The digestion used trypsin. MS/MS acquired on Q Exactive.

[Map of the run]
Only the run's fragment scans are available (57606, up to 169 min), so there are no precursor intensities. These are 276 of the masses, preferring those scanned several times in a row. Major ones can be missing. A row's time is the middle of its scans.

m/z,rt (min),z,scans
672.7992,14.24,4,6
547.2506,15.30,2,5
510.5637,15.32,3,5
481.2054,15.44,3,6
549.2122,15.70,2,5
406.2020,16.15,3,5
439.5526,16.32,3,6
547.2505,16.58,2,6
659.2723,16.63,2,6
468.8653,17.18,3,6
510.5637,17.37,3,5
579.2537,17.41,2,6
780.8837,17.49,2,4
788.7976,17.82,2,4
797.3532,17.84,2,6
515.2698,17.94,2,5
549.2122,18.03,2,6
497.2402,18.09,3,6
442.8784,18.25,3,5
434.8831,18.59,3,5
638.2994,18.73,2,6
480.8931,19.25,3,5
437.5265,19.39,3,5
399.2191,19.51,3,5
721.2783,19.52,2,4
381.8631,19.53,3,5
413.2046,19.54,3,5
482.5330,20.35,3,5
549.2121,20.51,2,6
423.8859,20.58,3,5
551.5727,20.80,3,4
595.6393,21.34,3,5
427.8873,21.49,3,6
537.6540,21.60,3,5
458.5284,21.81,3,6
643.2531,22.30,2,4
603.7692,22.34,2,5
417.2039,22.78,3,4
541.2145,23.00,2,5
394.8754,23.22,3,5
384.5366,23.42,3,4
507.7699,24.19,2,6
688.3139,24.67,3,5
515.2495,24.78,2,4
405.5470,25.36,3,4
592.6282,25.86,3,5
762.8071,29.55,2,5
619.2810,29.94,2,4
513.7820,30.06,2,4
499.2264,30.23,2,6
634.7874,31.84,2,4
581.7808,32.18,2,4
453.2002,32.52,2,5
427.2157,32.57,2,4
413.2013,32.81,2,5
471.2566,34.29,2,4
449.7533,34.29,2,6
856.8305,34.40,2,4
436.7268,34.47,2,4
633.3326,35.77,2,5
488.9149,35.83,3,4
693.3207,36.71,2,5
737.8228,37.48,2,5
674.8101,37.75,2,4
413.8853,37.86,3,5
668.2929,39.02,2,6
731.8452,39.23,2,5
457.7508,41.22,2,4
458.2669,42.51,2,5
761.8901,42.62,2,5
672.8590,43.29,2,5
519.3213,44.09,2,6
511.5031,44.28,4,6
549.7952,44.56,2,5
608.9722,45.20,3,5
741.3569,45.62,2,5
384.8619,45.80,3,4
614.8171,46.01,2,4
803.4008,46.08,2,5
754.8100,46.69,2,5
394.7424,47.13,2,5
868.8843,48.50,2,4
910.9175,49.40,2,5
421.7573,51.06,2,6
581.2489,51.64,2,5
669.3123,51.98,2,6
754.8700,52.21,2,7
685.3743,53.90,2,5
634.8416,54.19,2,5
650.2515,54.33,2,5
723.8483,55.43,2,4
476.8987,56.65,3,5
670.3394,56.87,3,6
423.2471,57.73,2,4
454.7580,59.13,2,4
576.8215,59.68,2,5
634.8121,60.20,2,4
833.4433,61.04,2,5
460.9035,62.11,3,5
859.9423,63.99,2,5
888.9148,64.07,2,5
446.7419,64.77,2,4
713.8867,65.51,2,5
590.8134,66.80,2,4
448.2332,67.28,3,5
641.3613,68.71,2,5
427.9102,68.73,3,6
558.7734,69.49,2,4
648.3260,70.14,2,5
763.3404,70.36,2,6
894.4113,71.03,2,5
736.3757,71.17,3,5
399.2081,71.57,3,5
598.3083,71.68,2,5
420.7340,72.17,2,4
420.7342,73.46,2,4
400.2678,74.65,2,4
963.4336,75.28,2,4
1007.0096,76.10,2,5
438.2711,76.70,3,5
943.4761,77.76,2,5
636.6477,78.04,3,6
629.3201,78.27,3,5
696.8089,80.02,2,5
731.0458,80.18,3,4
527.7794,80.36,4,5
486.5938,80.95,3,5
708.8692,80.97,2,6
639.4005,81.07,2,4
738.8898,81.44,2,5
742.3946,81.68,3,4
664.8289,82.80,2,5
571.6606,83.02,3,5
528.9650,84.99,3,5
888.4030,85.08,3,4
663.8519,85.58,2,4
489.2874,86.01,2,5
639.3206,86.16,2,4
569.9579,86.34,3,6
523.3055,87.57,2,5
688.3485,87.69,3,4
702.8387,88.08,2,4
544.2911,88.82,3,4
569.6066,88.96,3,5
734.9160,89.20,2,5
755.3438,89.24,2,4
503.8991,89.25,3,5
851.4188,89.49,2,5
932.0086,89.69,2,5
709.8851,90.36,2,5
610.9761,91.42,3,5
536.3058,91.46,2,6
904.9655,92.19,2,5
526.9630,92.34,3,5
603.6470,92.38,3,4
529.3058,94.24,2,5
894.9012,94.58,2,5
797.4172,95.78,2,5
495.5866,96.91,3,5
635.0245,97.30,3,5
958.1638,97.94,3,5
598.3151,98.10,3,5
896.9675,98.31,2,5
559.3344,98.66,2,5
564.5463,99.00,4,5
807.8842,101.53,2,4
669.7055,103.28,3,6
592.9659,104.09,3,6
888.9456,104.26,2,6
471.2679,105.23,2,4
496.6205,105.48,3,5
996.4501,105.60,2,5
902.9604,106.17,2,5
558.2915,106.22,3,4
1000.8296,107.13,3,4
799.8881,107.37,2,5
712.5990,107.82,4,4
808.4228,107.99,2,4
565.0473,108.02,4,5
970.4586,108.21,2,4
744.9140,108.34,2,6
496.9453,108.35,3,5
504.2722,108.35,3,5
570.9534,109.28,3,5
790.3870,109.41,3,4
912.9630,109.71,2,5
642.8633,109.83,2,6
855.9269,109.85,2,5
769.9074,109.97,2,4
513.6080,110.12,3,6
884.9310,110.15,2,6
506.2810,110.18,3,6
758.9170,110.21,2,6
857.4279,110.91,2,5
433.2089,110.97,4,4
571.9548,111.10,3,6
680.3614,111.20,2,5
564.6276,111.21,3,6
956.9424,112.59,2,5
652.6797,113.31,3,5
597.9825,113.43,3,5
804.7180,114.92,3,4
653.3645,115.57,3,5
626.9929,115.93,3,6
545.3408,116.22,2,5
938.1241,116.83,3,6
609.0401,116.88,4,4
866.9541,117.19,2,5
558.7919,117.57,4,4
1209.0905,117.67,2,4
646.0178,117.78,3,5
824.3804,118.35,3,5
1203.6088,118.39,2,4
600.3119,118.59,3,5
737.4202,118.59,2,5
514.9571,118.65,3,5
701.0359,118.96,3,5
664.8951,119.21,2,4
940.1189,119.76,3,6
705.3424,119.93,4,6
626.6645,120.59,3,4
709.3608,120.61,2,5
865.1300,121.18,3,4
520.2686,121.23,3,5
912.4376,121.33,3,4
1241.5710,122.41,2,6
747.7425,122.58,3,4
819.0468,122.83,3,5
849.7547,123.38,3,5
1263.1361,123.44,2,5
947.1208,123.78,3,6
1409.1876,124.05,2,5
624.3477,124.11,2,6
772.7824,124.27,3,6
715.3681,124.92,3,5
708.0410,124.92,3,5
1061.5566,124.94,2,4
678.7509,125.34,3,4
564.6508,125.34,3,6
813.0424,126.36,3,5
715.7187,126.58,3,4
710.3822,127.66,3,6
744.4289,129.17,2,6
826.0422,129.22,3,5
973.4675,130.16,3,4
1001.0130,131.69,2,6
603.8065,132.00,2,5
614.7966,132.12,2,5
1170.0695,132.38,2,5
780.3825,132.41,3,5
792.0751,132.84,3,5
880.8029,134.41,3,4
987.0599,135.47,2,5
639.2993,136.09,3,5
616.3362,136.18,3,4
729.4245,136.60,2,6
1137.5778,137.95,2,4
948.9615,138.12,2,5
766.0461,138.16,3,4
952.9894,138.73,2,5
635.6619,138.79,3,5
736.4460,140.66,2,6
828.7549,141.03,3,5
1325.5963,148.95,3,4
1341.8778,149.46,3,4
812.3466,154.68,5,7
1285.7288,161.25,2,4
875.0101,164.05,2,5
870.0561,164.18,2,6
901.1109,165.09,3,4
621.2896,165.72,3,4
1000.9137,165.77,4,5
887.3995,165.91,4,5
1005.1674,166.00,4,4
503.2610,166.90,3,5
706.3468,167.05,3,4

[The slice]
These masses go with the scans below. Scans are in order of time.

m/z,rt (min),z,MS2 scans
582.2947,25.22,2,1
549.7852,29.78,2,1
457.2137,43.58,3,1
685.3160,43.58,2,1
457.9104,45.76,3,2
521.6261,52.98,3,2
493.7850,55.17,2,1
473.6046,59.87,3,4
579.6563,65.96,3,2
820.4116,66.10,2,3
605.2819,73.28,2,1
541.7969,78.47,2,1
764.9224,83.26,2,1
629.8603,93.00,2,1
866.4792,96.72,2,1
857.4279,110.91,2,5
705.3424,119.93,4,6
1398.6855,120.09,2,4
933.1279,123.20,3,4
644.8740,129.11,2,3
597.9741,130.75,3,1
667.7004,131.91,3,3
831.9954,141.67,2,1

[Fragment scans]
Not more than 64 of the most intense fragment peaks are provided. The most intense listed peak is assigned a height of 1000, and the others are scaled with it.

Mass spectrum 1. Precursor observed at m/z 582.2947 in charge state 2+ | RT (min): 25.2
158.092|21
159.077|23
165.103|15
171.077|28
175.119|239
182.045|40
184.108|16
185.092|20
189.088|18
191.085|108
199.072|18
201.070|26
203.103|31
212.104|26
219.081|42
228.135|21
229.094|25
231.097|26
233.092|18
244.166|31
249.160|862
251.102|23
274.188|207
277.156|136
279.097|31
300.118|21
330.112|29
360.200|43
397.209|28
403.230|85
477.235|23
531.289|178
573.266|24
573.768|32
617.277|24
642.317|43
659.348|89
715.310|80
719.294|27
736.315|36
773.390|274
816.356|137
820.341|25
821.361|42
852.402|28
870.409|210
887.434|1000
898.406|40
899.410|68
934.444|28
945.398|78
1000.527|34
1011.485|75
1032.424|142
Interpretation: YINNQQEVR
Est. probability: 99%
Peaks accounted for: 158.092 = y(1)-NH3, 175.119 = y(1), 228.135 = int IN, 229.094 = int NN, 249.160 = a(2), 274.188 = y(2), 277.156 = b(2), 403.230 = y(3), 531.289 = y(4), 642.317 = y(5)-NH3, 659.348 = y(5), 773.390 = y(6), 870.409 = y(7)-NH3, 887.434 = y(7), 1000.527 = y(8)

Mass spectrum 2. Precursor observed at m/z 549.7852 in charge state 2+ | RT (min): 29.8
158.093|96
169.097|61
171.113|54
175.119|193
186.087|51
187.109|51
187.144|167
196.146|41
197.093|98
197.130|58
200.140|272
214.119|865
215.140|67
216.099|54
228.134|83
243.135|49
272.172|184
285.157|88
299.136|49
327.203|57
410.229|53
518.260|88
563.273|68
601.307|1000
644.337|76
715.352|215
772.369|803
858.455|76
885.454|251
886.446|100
Interpretation: unidentified

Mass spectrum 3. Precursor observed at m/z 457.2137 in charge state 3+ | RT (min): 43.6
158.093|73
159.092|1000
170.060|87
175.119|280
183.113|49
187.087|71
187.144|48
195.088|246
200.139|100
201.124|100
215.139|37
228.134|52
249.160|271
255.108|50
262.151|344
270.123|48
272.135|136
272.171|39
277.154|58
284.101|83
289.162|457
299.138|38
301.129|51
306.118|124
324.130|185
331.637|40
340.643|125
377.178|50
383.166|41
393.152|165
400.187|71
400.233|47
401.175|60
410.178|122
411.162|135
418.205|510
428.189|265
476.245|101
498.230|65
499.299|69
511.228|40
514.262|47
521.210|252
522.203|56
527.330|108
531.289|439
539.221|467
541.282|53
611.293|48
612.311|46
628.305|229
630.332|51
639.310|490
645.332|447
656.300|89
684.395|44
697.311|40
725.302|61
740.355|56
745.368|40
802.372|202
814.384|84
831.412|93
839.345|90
Interpretation: HGESQWNIENR
Est. probability: 99%
Peaks accounted for: 158.093 = y(1)-NH3, 159.092 = immonium W, 175.119 = y(1), 195.088 = b(2), 200.139 = int NI-CO, 228.134 = int NI, 272.135 = y(2)-NH3, 289.162 = y(2), 301.129 = int WN, 306.118 = b(3)-H2O, 324.130 = b(3), 383.166 = a(4), 393.152 = b(4)-H2O, 401.175 = y(3)-NH3, 411.162 = b(4), 418.205 = y(3), 511.228 = a(5), 514.262 = y(4)-NH3, 521.210 = b(5)-H2O, 531.289 = y(4), 539.221 = b(5), 628.305 = y(5)-NH3, 645.332 = y(5), 697.311 = a(6), 725.302 = b(6), 814.384 = y(6)-NH3, 831.412 = y(6), 839.345 = b(7)

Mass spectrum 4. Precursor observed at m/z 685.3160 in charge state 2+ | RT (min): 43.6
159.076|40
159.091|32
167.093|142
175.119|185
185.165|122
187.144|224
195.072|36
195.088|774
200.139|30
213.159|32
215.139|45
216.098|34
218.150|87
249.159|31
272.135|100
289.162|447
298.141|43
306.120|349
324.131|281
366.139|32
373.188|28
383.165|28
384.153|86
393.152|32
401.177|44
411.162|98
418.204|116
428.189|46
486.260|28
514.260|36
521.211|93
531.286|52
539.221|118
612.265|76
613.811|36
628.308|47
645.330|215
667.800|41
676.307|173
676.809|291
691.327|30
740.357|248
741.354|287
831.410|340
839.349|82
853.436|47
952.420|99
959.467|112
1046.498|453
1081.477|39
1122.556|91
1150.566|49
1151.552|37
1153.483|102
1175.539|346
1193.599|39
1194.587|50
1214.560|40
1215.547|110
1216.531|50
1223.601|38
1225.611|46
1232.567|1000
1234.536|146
The same neutral mass as scan 3, at another charge and at about the same time. The peaks in common include that scan's b(5), b(7), y(1), y(2), y(3), y(4), y(5) and y(6).
Interpretation: HGESQWNIENR
Est. probability: 99%
Peaks accounted for: 159.091 = immonium W, 167.093 = a(2), 175.119 = y(1), 195.088 = b(2), 216.098 = int SQ, 272.135 = y(2)-NH3, 289.162 = y(2), 306.120 = b(3)-H2O, 324.131 = b(3), 383.165 = a(4), 393.152 = b(4)-H2O, 401.177 = y(3)-NH3, 411.162 = b(4), 418.204 = y(3), 514.260 = y(4)-NH3, 521.211 = b(5)-H2O, 531.286 = y(4), 539.221 = b(5), 628.308 = y(5)-NH3, 645.330 = y(5), 676.307 = precursor-H2O²⁺, 676.809 = precursor-NH3²⁺, 831.410 = y(6), 839.349 = b(7), 952.420 = b(8), 959.467 = y(7), 1046.498 = y(8), 1081.477 = b(9), 1175.539 = y(9), 1214.560 = y(10)-H2O, 1215.547 = y(10)-NH3, 1232.567 = y(10)

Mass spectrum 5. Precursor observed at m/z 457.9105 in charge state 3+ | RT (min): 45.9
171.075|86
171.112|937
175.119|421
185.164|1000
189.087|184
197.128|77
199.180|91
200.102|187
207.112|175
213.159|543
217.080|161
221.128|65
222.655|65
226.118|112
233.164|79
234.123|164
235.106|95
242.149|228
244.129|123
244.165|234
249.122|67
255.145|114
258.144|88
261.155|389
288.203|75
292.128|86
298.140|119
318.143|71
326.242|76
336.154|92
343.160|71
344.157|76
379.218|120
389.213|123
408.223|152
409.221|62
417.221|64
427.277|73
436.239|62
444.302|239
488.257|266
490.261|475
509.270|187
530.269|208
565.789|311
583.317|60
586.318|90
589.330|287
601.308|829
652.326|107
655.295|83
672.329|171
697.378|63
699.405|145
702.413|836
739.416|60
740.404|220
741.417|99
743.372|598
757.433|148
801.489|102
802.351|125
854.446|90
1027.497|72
Interpretation: AVAAGMNPTDVR[Methyl]R
Est. probability: 85%
Peaks accounted for: 171.112 = b(2), 175.119 = y(1), 200.102 = int AAG, 222.655 = y(3)²⁺, 242.149 = b(3), 379.218 = y(6)²⁺, 427.277 = y(3)-NH3, 436.239 = y(7)²⁺, 444.302 = y(3), 530.269 = y(9)²⁺, 565.789 = y(10)²⁺, 583.317 = int PTDVR[Methyl], 601.308 = y(11)²⁺, 739.416 = y(6)-H2O, 740.404 = y(6)-NH3, 757.433 = y(6), 854.446 = y(7)-NH3

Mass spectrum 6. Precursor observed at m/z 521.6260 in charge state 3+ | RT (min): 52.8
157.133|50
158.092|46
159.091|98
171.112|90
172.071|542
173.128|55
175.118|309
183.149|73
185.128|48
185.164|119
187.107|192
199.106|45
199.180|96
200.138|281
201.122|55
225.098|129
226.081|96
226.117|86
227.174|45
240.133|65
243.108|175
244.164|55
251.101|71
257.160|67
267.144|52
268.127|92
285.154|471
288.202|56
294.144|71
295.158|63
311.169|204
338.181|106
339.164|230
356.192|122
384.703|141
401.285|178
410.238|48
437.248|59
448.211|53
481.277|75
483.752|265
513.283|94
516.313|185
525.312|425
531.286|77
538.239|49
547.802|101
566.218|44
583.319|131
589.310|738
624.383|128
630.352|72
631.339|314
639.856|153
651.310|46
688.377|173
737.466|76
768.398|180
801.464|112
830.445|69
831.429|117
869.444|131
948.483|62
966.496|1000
Interpretation: no confident match

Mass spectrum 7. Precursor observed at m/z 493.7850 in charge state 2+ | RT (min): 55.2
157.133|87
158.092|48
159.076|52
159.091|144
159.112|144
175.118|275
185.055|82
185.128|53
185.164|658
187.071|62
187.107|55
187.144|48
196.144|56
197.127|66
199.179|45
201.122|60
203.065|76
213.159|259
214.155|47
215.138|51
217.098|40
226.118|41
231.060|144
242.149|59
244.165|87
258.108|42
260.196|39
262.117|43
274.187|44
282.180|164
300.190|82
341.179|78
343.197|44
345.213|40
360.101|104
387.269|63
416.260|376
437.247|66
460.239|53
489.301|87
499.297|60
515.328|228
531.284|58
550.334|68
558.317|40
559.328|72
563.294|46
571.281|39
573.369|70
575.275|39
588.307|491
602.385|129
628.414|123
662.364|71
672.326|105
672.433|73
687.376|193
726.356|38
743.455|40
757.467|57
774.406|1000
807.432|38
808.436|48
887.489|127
Interpretation: VLSVGDGIAR
Est. probability: 98%
Peaks accounted for: 157.133 = int IA-CO, 158.092 = y(1)-NH3, 159.112 = int SV-CO, 175.118 = y(1), 185.128 = int IA, 185.164 = a(2), 187.107 = int SV, 201.122 = int LS, 213.159 = b(2), 242.149 = int GIA, 282.180 = b(3)-H2O, 300.190 = b(3), 416.260 = y(4), 531.284 = y(5), 571.281 = y(6)-NH3, 588.307 = y(6), 687.376 = y(7), 774.406 = y(8), 887.489 = y(9)

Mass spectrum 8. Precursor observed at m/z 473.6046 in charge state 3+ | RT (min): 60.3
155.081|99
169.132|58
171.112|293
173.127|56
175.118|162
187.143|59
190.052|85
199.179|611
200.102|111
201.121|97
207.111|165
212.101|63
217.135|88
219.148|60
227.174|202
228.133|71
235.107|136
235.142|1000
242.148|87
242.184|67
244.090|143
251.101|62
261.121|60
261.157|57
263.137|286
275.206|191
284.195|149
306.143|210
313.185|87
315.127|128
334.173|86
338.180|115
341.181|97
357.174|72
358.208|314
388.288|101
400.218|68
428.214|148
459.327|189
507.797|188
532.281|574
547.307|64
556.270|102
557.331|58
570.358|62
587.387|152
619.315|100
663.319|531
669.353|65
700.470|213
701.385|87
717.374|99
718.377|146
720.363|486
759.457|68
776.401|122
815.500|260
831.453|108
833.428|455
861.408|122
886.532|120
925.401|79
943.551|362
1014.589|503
Interpretation: K[Acetyl]AYAQEALEILK
Est. probability: 30%
Other possibilities: AGFVTLNEAQIKK, probability 10%; [Acetyl]-KAYAQEALEILK, probability 10%
Peaks accounted for (best match): 187.143 = y(3)²⁺, 242.148 = b(2), 507.797 = y(9)²⁺, 815.500 = y(7), 943.551 = y(8), 1014.589 = y(9)

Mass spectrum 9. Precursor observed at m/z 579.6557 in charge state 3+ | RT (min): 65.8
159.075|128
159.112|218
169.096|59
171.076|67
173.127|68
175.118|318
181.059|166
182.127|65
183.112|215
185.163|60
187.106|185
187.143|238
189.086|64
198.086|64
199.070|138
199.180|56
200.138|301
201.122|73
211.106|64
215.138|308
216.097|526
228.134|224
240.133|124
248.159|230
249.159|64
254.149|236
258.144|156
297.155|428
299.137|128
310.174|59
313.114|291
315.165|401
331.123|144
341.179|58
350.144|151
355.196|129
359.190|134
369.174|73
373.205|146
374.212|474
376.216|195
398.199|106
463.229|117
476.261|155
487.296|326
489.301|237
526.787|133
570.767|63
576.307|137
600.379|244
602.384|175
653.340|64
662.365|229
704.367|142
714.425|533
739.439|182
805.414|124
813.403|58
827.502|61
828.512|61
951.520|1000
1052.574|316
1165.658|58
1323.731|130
Interpretation: VSQVGTLTPDHIIQTK
Est. probability: 99%
Peaks accounted for: 159.112 = a(2), 169.096 = b(2)-H2O, 187.106 = b(2), 240.133 = int VGT-H2O, 248.159 = y(2), 258.144 = int VGT, 297.155 = b(3)-H2O, 315.165 = b(3), 350.144 = int PDH, 359.190 = y(3)-NH3, 373.205 = int GTLT, 376.216 = y(3), 463.229 = int PDHI, 476.261 = y(8)²⁺, 489.301 = y(4), 526.787 = y(9)²⁺, 576.307 = int PDHII, 602.384 = y(5), 662.365 = y(12)²⁺, 704.367 = int PDHIIQ, 739.439 = y(6), 951.520 = y(8), 1052.574 = y(9), 1165.658 = y(10), 1323.731 = y(12)

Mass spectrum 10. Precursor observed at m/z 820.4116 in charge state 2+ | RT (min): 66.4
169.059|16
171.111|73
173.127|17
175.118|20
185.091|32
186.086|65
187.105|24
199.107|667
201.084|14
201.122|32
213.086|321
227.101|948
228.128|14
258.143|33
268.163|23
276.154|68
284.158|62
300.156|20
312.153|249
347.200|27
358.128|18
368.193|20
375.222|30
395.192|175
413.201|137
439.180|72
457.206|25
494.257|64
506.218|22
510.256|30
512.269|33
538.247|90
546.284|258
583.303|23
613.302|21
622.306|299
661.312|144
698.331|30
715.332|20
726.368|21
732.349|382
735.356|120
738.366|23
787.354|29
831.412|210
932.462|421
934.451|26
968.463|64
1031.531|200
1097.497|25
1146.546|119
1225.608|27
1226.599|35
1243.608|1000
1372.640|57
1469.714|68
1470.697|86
Interpretation: GIPEPDVTVADGNVEK
Est. probability: 99%
Peaks accounted for: 171.111 = b(2), 173.127 = int VT-CO, 185.091 = int PD-CO, 199.107 = int PE-CO, 201.122 = int VT, 213.086 = int PD, 227.101 = int PE, 258.143 = y(2)-H2O, 268.163 = b(3), 276.154 = y(2), 312.153 = int PDV, 375.222 = y(3), 413.201 = int PDVT, 439.180 = int PEPD, 494.257 = b(5), 512.269 = int PDVTV, 538.247 = int PEPDV, 546.284 = y(5), 583.303 = int PDVTVA, 613.302 = y(12)-H2O²⁺, 622.306 = y(12)²⁺, 661.312 = y(6), 732.349 = y(7), 735.356 = y(14)²⁺, 831.412 = y(8), 932.462 = y(9), 1031.531 = y(10), 1146.546 = y(11), 1225.608 = y(12)-H2O, 1243.608 = y(12), 1372.640 = y(13), 1469.714 = y(14)

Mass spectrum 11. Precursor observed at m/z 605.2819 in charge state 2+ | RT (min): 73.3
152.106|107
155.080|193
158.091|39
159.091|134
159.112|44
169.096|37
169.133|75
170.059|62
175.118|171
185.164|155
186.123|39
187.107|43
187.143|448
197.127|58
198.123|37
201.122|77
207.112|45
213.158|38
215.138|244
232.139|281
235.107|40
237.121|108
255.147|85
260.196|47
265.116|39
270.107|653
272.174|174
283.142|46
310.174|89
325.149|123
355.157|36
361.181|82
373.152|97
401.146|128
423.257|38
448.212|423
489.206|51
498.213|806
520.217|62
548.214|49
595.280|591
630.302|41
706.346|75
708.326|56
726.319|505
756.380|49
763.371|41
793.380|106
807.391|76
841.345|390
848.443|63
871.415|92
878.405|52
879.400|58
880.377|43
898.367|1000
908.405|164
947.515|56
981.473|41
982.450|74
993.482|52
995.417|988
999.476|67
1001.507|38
Interpretation: LTPGDMFSEGR
Est. probability: 99%
Peaks accounted for: 155.080 = int PG, 158.091 = y(1)-NH3, 175.118 = y(1), 187.143 = a(2), 197.127 = b(2)-H2O, 207.112 = int FS-CO, 215.138 = b(2), 232.139 = y(2), 235.107 = int FS, 270.107 = int PGD, 361.181 = y(3), 401.146 = int PGDM, 448.212 = y(4), 489.206 = y(9)-H2O²⁺, 498.213 = y(9)²⁺, 548.214 = int PGDMF, 595.280 = y(5), 726.319 = y(6), 841.345 = y(7), 898.367 = y(8), 995.417 = y(9)

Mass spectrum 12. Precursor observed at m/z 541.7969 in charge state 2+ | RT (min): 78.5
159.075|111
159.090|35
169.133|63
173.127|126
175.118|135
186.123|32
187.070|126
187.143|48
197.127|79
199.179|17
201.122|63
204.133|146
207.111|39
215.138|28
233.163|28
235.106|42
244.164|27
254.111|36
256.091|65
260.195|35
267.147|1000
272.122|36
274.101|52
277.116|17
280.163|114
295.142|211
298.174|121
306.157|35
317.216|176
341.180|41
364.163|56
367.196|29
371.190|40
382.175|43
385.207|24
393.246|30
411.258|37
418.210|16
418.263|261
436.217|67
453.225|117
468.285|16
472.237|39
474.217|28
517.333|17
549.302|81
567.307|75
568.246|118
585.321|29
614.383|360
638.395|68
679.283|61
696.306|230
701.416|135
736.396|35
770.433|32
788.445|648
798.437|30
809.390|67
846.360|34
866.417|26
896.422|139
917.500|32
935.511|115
Interpretation: FFSSPVTLGK
Est. probability: 99%
Peaks accounted for: 169.133 = int PV-CO, 173.127 = int VT-CO, 186.123 = y(2)-H2O, 187.143 = int TL-CO, 197.127 = int PV, 201.122 = int VT, 204.133 = y(2), 207.111 = int FS-CO, 215.138 = int TL, 235.106 = int FS, 254.111 = int SSP-H2O, 267.147 = a(2), 272.122 = int SSP, 280.163 = int PVT-H2O, 295.142 = b(2), 298.174 = int PVT, 317.216 = y(3), 364.163 = b(3)-H2O, 371.190 = int SSPV, 382.175 = b(3), 385.207 = int SPVT, 411.258 = int PVTL, 418.263 = y(4), 517.333 = y(5), 614.383 = y(6), 701.416 = y(7), 770.433 = y(8)-H2O, 788.445 = y(8), 917.500 = y(9)-H2O, 935.511 = y(9)

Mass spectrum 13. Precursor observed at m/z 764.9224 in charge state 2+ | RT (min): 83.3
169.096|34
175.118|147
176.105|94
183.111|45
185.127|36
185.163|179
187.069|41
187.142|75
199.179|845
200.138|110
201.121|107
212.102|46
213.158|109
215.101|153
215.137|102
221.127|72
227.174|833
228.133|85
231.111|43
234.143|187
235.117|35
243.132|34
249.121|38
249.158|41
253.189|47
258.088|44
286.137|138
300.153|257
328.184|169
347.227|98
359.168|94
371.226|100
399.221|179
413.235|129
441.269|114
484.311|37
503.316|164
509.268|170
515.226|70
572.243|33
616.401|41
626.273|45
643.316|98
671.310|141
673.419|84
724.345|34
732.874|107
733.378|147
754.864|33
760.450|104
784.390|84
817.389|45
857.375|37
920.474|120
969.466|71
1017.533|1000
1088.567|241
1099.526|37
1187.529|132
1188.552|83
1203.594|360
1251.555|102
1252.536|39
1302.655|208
Interpretation: VLLDAPC[Carbamidomethyl]SGLGVISK
Est. probability: 99%
Peaks accounted for: 185.163 = a(2), 213.158 = b(2), 228.133 = int GLG, 234.143 = y(2), 300.153 = int LDA, 347.227 = y(3), 413.235 = int LLDA, 441.269 = b(4), 503.316 = y(5), 509.268 = y(10)²⁺, 515.226 = int PC[Carbamidomethyl]SGL, 572.243 = int PC[Carbamidomethyl]SGLG, 616.401 = y(6), 673.419 = y(7), 760.450 = y(8), 920.474 = y(9), 1017.533 = y(10), 1088.567 = y(11), 1203.594 = y(12)

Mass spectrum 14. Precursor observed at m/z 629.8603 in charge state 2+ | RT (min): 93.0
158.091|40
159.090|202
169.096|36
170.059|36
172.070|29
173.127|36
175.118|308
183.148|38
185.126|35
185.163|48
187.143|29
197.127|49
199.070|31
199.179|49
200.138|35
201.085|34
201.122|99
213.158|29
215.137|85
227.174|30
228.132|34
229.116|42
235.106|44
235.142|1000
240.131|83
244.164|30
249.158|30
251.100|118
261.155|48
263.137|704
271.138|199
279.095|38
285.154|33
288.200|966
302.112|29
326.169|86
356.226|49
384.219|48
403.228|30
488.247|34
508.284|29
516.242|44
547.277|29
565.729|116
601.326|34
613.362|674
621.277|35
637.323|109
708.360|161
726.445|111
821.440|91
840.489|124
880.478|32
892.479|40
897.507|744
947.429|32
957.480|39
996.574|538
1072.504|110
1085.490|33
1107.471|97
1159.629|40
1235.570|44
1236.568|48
Interpretation: VYVGNLPLDIR
Est. probability: 99%
Peaks accounted for: 158.091 = y(1)-NH3, 172.070 = int GN, 175.118 = y(1), 200.138 = int NL-CO, 201.122 = int LD-CO, 228.132 = int NL, 229.116 = int LD, 235.142 = a(2), 263.137 = b(2), 271.138 = int VGN, 285.154 = int GNL, 288.200 = y(2), 326.169 = int PLD, 384.219 = int VGNL, 403.228 = y(3), 516.242 = b(5)-NH3, 613.362 = y(5), 726.445 = y(6), 840.489 = y(7), 880.478 = y(8)-NH3, 897.507 = y(8), 996.574 = y(9), 1159.629 = y(10)

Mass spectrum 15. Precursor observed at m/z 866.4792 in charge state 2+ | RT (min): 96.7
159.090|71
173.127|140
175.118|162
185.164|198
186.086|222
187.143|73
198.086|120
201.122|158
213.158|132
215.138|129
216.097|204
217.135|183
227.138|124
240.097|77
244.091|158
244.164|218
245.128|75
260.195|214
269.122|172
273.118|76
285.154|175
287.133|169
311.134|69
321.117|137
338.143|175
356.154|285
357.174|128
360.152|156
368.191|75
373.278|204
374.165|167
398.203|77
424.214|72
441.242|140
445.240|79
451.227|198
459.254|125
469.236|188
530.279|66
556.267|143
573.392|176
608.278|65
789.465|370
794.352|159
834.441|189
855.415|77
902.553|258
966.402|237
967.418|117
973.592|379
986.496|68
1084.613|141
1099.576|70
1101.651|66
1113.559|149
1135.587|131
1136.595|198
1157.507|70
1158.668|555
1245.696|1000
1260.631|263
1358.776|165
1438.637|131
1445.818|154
Interpretation: AGGTSLSGQAITDSILLK
Est. probability: 99%
Peaks accounted for: 173.127 = int SL-CO, 186.086 = b(3), 187.143 = int IT-CO, 198.086 = int GGT-H2O, 201.122 = int SL, 215.138 = int IT, 216.097 = int GGT, 260.195 = y(2), 269.122 = b(4)-H2O, 273.118 = int SGQ, 287.133 = b(4), 356.154 = b(5)-H2O, 373.278 = y(3), 374.165 = b(5), 469.236 = b(6)-H2O, 556.267 = b(7)-H2O, 573.392 = y(5), 789.465 = y(7), 902.553 = y(8), 973.592 = y(9), 1084.613 = y(10)-NH3, 1101.651 = y(10), 1158.668 = y(11), 1245.696 = y(12), 1358.776 = y(13), 1445.818 = y(14)

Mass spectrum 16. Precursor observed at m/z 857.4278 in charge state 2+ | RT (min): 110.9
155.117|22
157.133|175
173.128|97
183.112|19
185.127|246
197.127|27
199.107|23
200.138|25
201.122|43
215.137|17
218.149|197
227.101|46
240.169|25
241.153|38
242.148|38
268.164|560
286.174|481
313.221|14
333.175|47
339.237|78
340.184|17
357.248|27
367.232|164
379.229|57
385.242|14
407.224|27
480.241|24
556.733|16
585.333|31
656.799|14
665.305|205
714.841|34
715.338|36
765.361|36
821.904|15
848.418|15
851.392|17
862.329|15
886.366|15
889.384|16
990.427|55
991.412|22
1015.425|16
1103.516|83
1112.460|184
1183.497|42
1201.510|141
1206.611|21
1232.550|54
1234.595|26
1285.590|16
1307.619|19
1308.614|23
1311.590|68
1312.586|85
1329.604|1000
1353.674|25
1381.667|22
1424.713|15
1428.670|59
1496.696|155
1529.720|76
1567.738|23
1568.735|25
Interpretation: none found

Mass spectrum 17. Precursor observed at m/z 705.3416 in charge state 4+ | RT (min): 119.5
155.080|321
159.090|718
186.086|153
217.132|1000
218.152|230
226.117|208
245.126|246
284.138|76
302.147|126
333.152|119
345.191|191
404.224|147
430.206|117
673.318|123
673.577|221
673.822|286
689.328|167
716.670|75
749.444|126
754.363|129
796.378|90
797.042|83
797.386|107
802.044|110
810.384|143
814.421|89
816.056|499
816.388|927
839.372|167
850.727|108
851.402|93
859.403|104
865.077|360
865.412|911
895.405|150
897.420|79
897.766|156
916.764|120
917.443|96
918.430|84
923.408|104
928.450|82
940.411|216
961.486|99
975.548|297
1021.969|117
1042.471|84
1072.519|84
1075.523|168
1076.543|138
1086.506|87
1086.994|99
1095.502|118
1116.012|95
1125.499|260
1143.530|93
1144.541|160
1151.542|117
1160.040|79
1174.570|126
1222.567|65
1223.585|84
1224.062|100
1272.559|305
Interpretation: no reliable match

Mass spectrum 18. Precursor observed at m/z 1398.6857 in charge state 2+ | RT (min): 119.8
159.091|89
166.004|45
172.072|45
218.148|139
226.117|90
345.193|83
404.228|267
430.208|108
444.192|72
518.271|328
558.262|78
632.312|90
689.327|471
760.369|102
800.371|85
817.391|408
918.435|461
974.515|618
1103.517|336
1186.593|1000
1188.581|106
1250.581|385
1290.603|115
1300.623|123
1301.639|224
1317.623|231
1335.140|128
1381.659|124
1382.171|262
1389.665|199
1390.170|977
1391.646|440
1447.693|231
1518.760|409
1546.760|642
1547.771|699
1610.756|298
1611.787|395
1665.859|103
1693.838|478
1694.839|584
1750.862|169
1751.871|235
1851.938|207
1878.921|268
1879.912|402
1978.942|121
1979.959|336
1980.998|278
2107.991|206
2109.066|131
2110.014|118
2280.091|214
Interpretation: AGPFGQLFRPDNFVFGQTGAGNNWAK
Est. probability: 99%
Peaks accounted for: 159.091 = immonium W, 172.072 = int GN, 218.148 = y(2), 226.117 = b(3), 404.228 = y(3), 430.208 = b(5), 518.271 = y(4), 558.262 = b(6), 632.312 = y(5), 689.327 = y(6), 760.369 = y(7), 800.371 = y(8)-NH3, 817.391 = y(8), 918.435 = y(9), 974.515 = b(9), 1103.517 = y(11), 1186.593 = b(11), 1250.581 = y(12), 1300.623 = b(12), 1389.665 = precursor-H2O²⁺, 1390.170 = precursor-NH3²⁺, 1447.693 = b(13), 1546.760 = b(14), 1547.771 = b(14) 13C, 1610.756 = y(15), 1693.838 = b(15), 1694.839 = b(15) 13C, 1750.862 = b(16), 1751.871 = b(16) 13C, 1878.921 = b(17), 1879.912 = b(17) 13C, 1978.942 = y(18), 1979.959 = b(18), 2107.991 = y(19)-H2O

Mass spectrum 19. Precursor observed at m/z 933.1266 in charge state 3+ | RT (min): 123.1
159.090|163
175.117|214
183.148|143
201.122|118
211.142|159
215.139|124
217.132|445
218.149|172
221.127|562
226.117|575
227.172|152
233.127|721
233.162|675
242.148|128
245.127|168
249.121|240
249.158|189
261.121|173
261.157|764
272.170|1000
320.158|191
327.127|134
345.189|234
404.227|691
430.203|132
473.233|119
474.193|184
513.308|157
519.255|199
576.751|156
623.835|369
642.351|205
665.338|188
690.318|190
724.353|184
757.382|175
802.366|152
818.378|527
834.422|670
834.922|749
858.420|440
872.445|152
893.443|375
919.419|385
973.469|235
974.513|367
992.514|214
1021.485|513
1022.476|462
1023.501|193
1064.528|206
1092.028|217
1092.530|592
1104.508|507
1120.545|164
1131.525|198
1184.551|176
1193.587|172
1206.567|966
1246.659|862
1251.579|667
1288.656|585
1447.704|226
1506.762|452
Relative to scan 18, this peptide measures about 1.00 Da heavier. Recurring here: scan 18's b(3), b(5), b(9), b(13), y(2) and y(3). Shifted by that mass: that scan's y(6) to 690.318, y(8) to 818.378, y(9) to 919.419, y(11) to 1104.508, y(12) to 1251.579.
Interpretation: AGPFGQLFRPDNFVFGQTGAGNN[Deamidated]WAK
Est. probability: 95%
Peaks accounted for: 159.090 = immonium W, 201.122 = y(2)-NH3, 218.149 = y(2), 226.117 = b(3), 327.127 = int PDN, 404.227 = y(3), 430.203 = b(5), 474.193 = int PDNF, 519.255 = y(4), 690.318 = y(6), 724.353 = b(13)²⁺, 818.378 = y(8), 919.419 = y(9), 974.513 = b(9), 1104.508 = y(11), 1120.545 = y(20)²⁺, 1131.525 = b(22)-NH3²⁺, 1184.551 = y(21)²⁺, 1251.579 = y(12), 1447.704 = b(13)

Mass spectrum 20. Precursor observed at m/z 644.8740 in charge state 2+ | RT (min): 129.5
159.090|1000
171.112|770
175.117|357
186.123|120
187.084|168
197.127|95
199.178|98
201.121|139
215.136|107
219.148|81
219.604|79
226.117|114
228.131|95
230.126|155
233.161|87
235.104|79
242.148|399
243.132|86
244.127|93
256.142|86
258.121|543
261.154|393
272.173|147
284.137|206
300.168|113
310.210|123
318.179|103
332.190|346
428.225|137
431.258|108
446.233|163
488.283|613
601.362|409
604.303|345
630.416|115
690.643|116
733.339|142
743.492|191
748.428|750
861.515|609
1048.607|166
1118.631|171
Interpretation: GLAWLFLGVANK
Est. probability: 99%
Peaks accounted for: 159.090 = immonium W, 171.112 = b(2), 228.131 = int GVA, 230.126 = int AW-CO, 242.148 = b(3), 244.127 = y(2)-NH3, 258.121 = int AW, 261.154 = y(2), 272.173 = int WL-CO, 300.168 = int WL, 318.179 = int FLG, 332.190 = y(3), 428.225 = b(4), 431.258 = y(4), 488.283 = y(5), 601.362 = y(6), 748.428 = y(7), 861.515 = y(8), 1118.631 = y(10)

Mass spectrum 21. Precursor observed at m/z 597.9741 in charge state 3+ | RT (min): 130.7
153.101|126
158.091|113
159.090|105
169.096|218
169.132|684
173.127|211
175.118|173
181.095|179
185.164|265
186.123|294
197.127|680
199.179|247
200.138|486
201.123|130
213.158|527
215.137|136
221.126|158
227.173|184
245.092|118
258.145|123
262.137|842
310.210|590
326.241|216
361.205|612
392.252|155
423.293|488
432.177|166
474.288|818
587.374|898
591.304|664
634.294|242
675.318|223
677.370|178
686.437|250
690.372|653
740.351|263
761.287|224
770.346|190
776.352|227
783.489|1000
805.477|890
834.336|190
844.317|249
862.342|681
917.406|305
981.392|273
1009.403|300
Interpretation: M[Oxidation]PAFFETFPVILVDK and a sodium ion in place of a proton (+21.982 Da), position not fixed by the fragments
Est. probability: 90%
Peaks accounted for: 181.095 = b(2)-CH4SO, 245.092 = b(2), 262.137 = y(2), 310.210 = int PVI, 326.241 = int VIL, 361.205 = y(3), 392.252 = y(7)²⁺, 423.293 = int PVIL, 474.288 = y(4), 587.374 = y(5), 686.437 = y(6), 761.287 = b(6), 783.489 = y(7), 834.336 = a(7), 844.317 = b(7)-H2O, 862.342 = b(7), 1009.403 = b(8)

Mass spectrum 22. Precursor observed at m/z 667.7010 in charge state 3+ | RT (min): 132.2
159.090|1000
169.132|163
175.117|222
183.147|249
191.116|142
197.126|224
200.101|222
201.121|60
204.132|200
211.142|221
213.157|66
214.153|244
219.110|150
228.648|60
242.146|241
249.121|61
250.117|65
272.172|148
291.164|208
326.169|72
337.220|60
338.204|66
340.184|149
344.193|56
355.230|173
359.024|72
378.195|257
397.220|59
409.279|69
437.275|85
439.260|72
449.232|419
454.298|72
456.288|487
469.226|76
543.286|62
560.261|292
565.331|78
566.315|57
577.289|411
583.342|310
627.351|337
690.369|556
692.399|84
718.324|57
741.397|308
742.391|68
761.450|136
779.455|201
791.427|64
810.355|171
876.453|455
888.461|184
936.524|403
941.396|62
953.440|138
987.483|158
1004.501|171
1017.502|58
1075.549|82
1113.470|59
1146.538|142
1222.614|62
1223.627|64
Interpretation: QILVEPVFAQWIQASSGK
Est. probability: 99%
Peaks accounted for: 159.090 = immonium W, 169.132 = int PV-CO, 191.116 = int FA-CO, 197.126 = int PV, 200.101 = int AQ, 204.132 = y(2), 213.157 = int LV, 214.153 = a(2), 219.110 = int FA, 242.146 = b(2), 291.164 = y(3), 326.169 = int VEP, 337.220 = b(3)-H2O, 338.204 = b(3)-NH3, 344.193 = int PVF, 355.230 = b(3), 378.195 = y(4), 437.275 = b(4)-NH3, 449.232 = y(5), 454.298 = b(4), 543.286 = int PVFAQ, 560.261 = y(6)-NH3, 565.331 = b(5)-H2O, 566.315 = b(5)-NH3, 577.289 = y(6), 583.342 = b(5), 690.369 = y(7), 761.450 = b(7)-H2O, 779.455 = b(7), 876.453 = y(8), 987.483 = y(9)-NH3, 1004.501 = y(9), 1075.549 = y(10), 1222.614 = y(11), 1223.627 = y(11) 13C

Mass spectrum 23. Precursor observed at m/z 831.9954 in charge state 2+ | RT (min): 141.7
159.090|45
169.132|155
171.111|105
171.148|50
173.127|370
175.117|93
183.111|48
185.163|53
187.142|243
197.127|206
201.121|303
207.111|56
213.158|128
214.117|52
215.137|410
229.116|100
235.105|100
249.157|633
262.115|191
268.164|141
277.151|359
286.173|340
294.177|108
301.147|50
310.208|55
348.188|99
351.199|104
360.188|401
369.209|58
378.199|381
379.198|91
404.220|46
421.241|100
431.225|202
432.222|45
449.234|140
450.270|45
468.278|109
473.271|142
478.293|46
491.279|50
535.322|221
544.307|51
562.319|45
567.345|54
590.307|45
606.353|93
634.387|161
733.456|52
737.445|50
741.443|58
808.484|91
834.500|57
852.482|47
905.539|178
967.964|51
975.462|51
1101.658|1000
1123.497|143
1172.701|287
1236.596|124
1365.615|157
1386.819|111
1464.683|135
Interpretation: YITLAPVATVVGLAFK
Est. probability: 99%
Peaks accounted for: 169.132 = int PV-CO, 171.111 = int VA, 173.127 = int TV-CO, 183.111 = int TV-H2O, 187.142 = int IT-CO, 197.127 = int PV, 201.121 = int TV, 215.137 = int IT, 249.157 = a(2), 268.164 = int APV, 277.151 = b(2), 286.173 = int TLA, 294.177 = y(2), 348.188 = y(3)-NH3, 360.188 = b(3)-H2O, 369.209 = int PVAT, 378.199 = b(3), 468.278 = int PVATV, 473.271 = b(4)-H2O, 478.293 = y(4), 491.279 = b(4), 535.322 = y(5), 544.307 = b(5)-H2O, 562.319 = b(5), 567.345 = int PVATVV, 634.387 = y(6), 733.456 = y(7), 741.443 = y(15)-H2O²⁺, 834.500 = y(8), 905.539 = y(9), 1101.658 = y(11), 1172.701 = y(12), 1386.819 = y(14)

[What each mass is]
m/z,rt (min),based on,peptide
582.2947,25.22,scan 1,YINNQQEVR
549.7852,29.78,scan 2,unknown
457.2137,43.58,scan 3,HGESQWNIENR
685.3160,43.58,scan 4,HGESQWNIENR
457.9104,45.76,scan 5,AVAAGMNPTDVR[Methyl]R
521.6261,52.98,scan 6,unknown
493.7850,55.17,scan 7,VLSVGDGIAR
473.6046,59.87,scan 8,K[Acetyl]AYAQEALEILK (only a guess)
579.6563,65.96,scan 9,VSQVGTLTPDHIIQTK
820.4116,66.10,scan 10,GIPEPDVTVADGNVEK
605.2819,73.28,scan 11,LTPGDMFSEGR
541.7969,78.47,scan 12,FFSSPVTLGK
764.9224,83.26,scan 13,VLLDAPC[Carbamidomethyl]SGLGVISK
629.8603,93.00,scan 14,VYVGNLPLDIR
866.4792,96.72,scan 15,AGGTSLSGQAITDSILLK
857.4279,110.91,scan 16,unknown
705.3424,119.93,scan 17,unknown
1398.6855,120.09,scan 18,AGPFGQLFRPDNFVFGQTGAGNNWAK
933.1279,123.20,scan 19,AGPFGQLFRPDNFVFGQTGAGNN[Deamidated]WAK
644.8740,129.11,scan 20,GLAWLFLGVANK
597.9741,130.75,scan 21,"M[Oxidation]PAFFETFPVILVDK and a sodium ion in place of a proton (+21.982 Da), position not fixed by the fragments"
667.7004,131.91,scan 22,QILVEPVFAQWIQASSGK
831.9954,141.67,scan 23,YITLAPVATVVGLAFK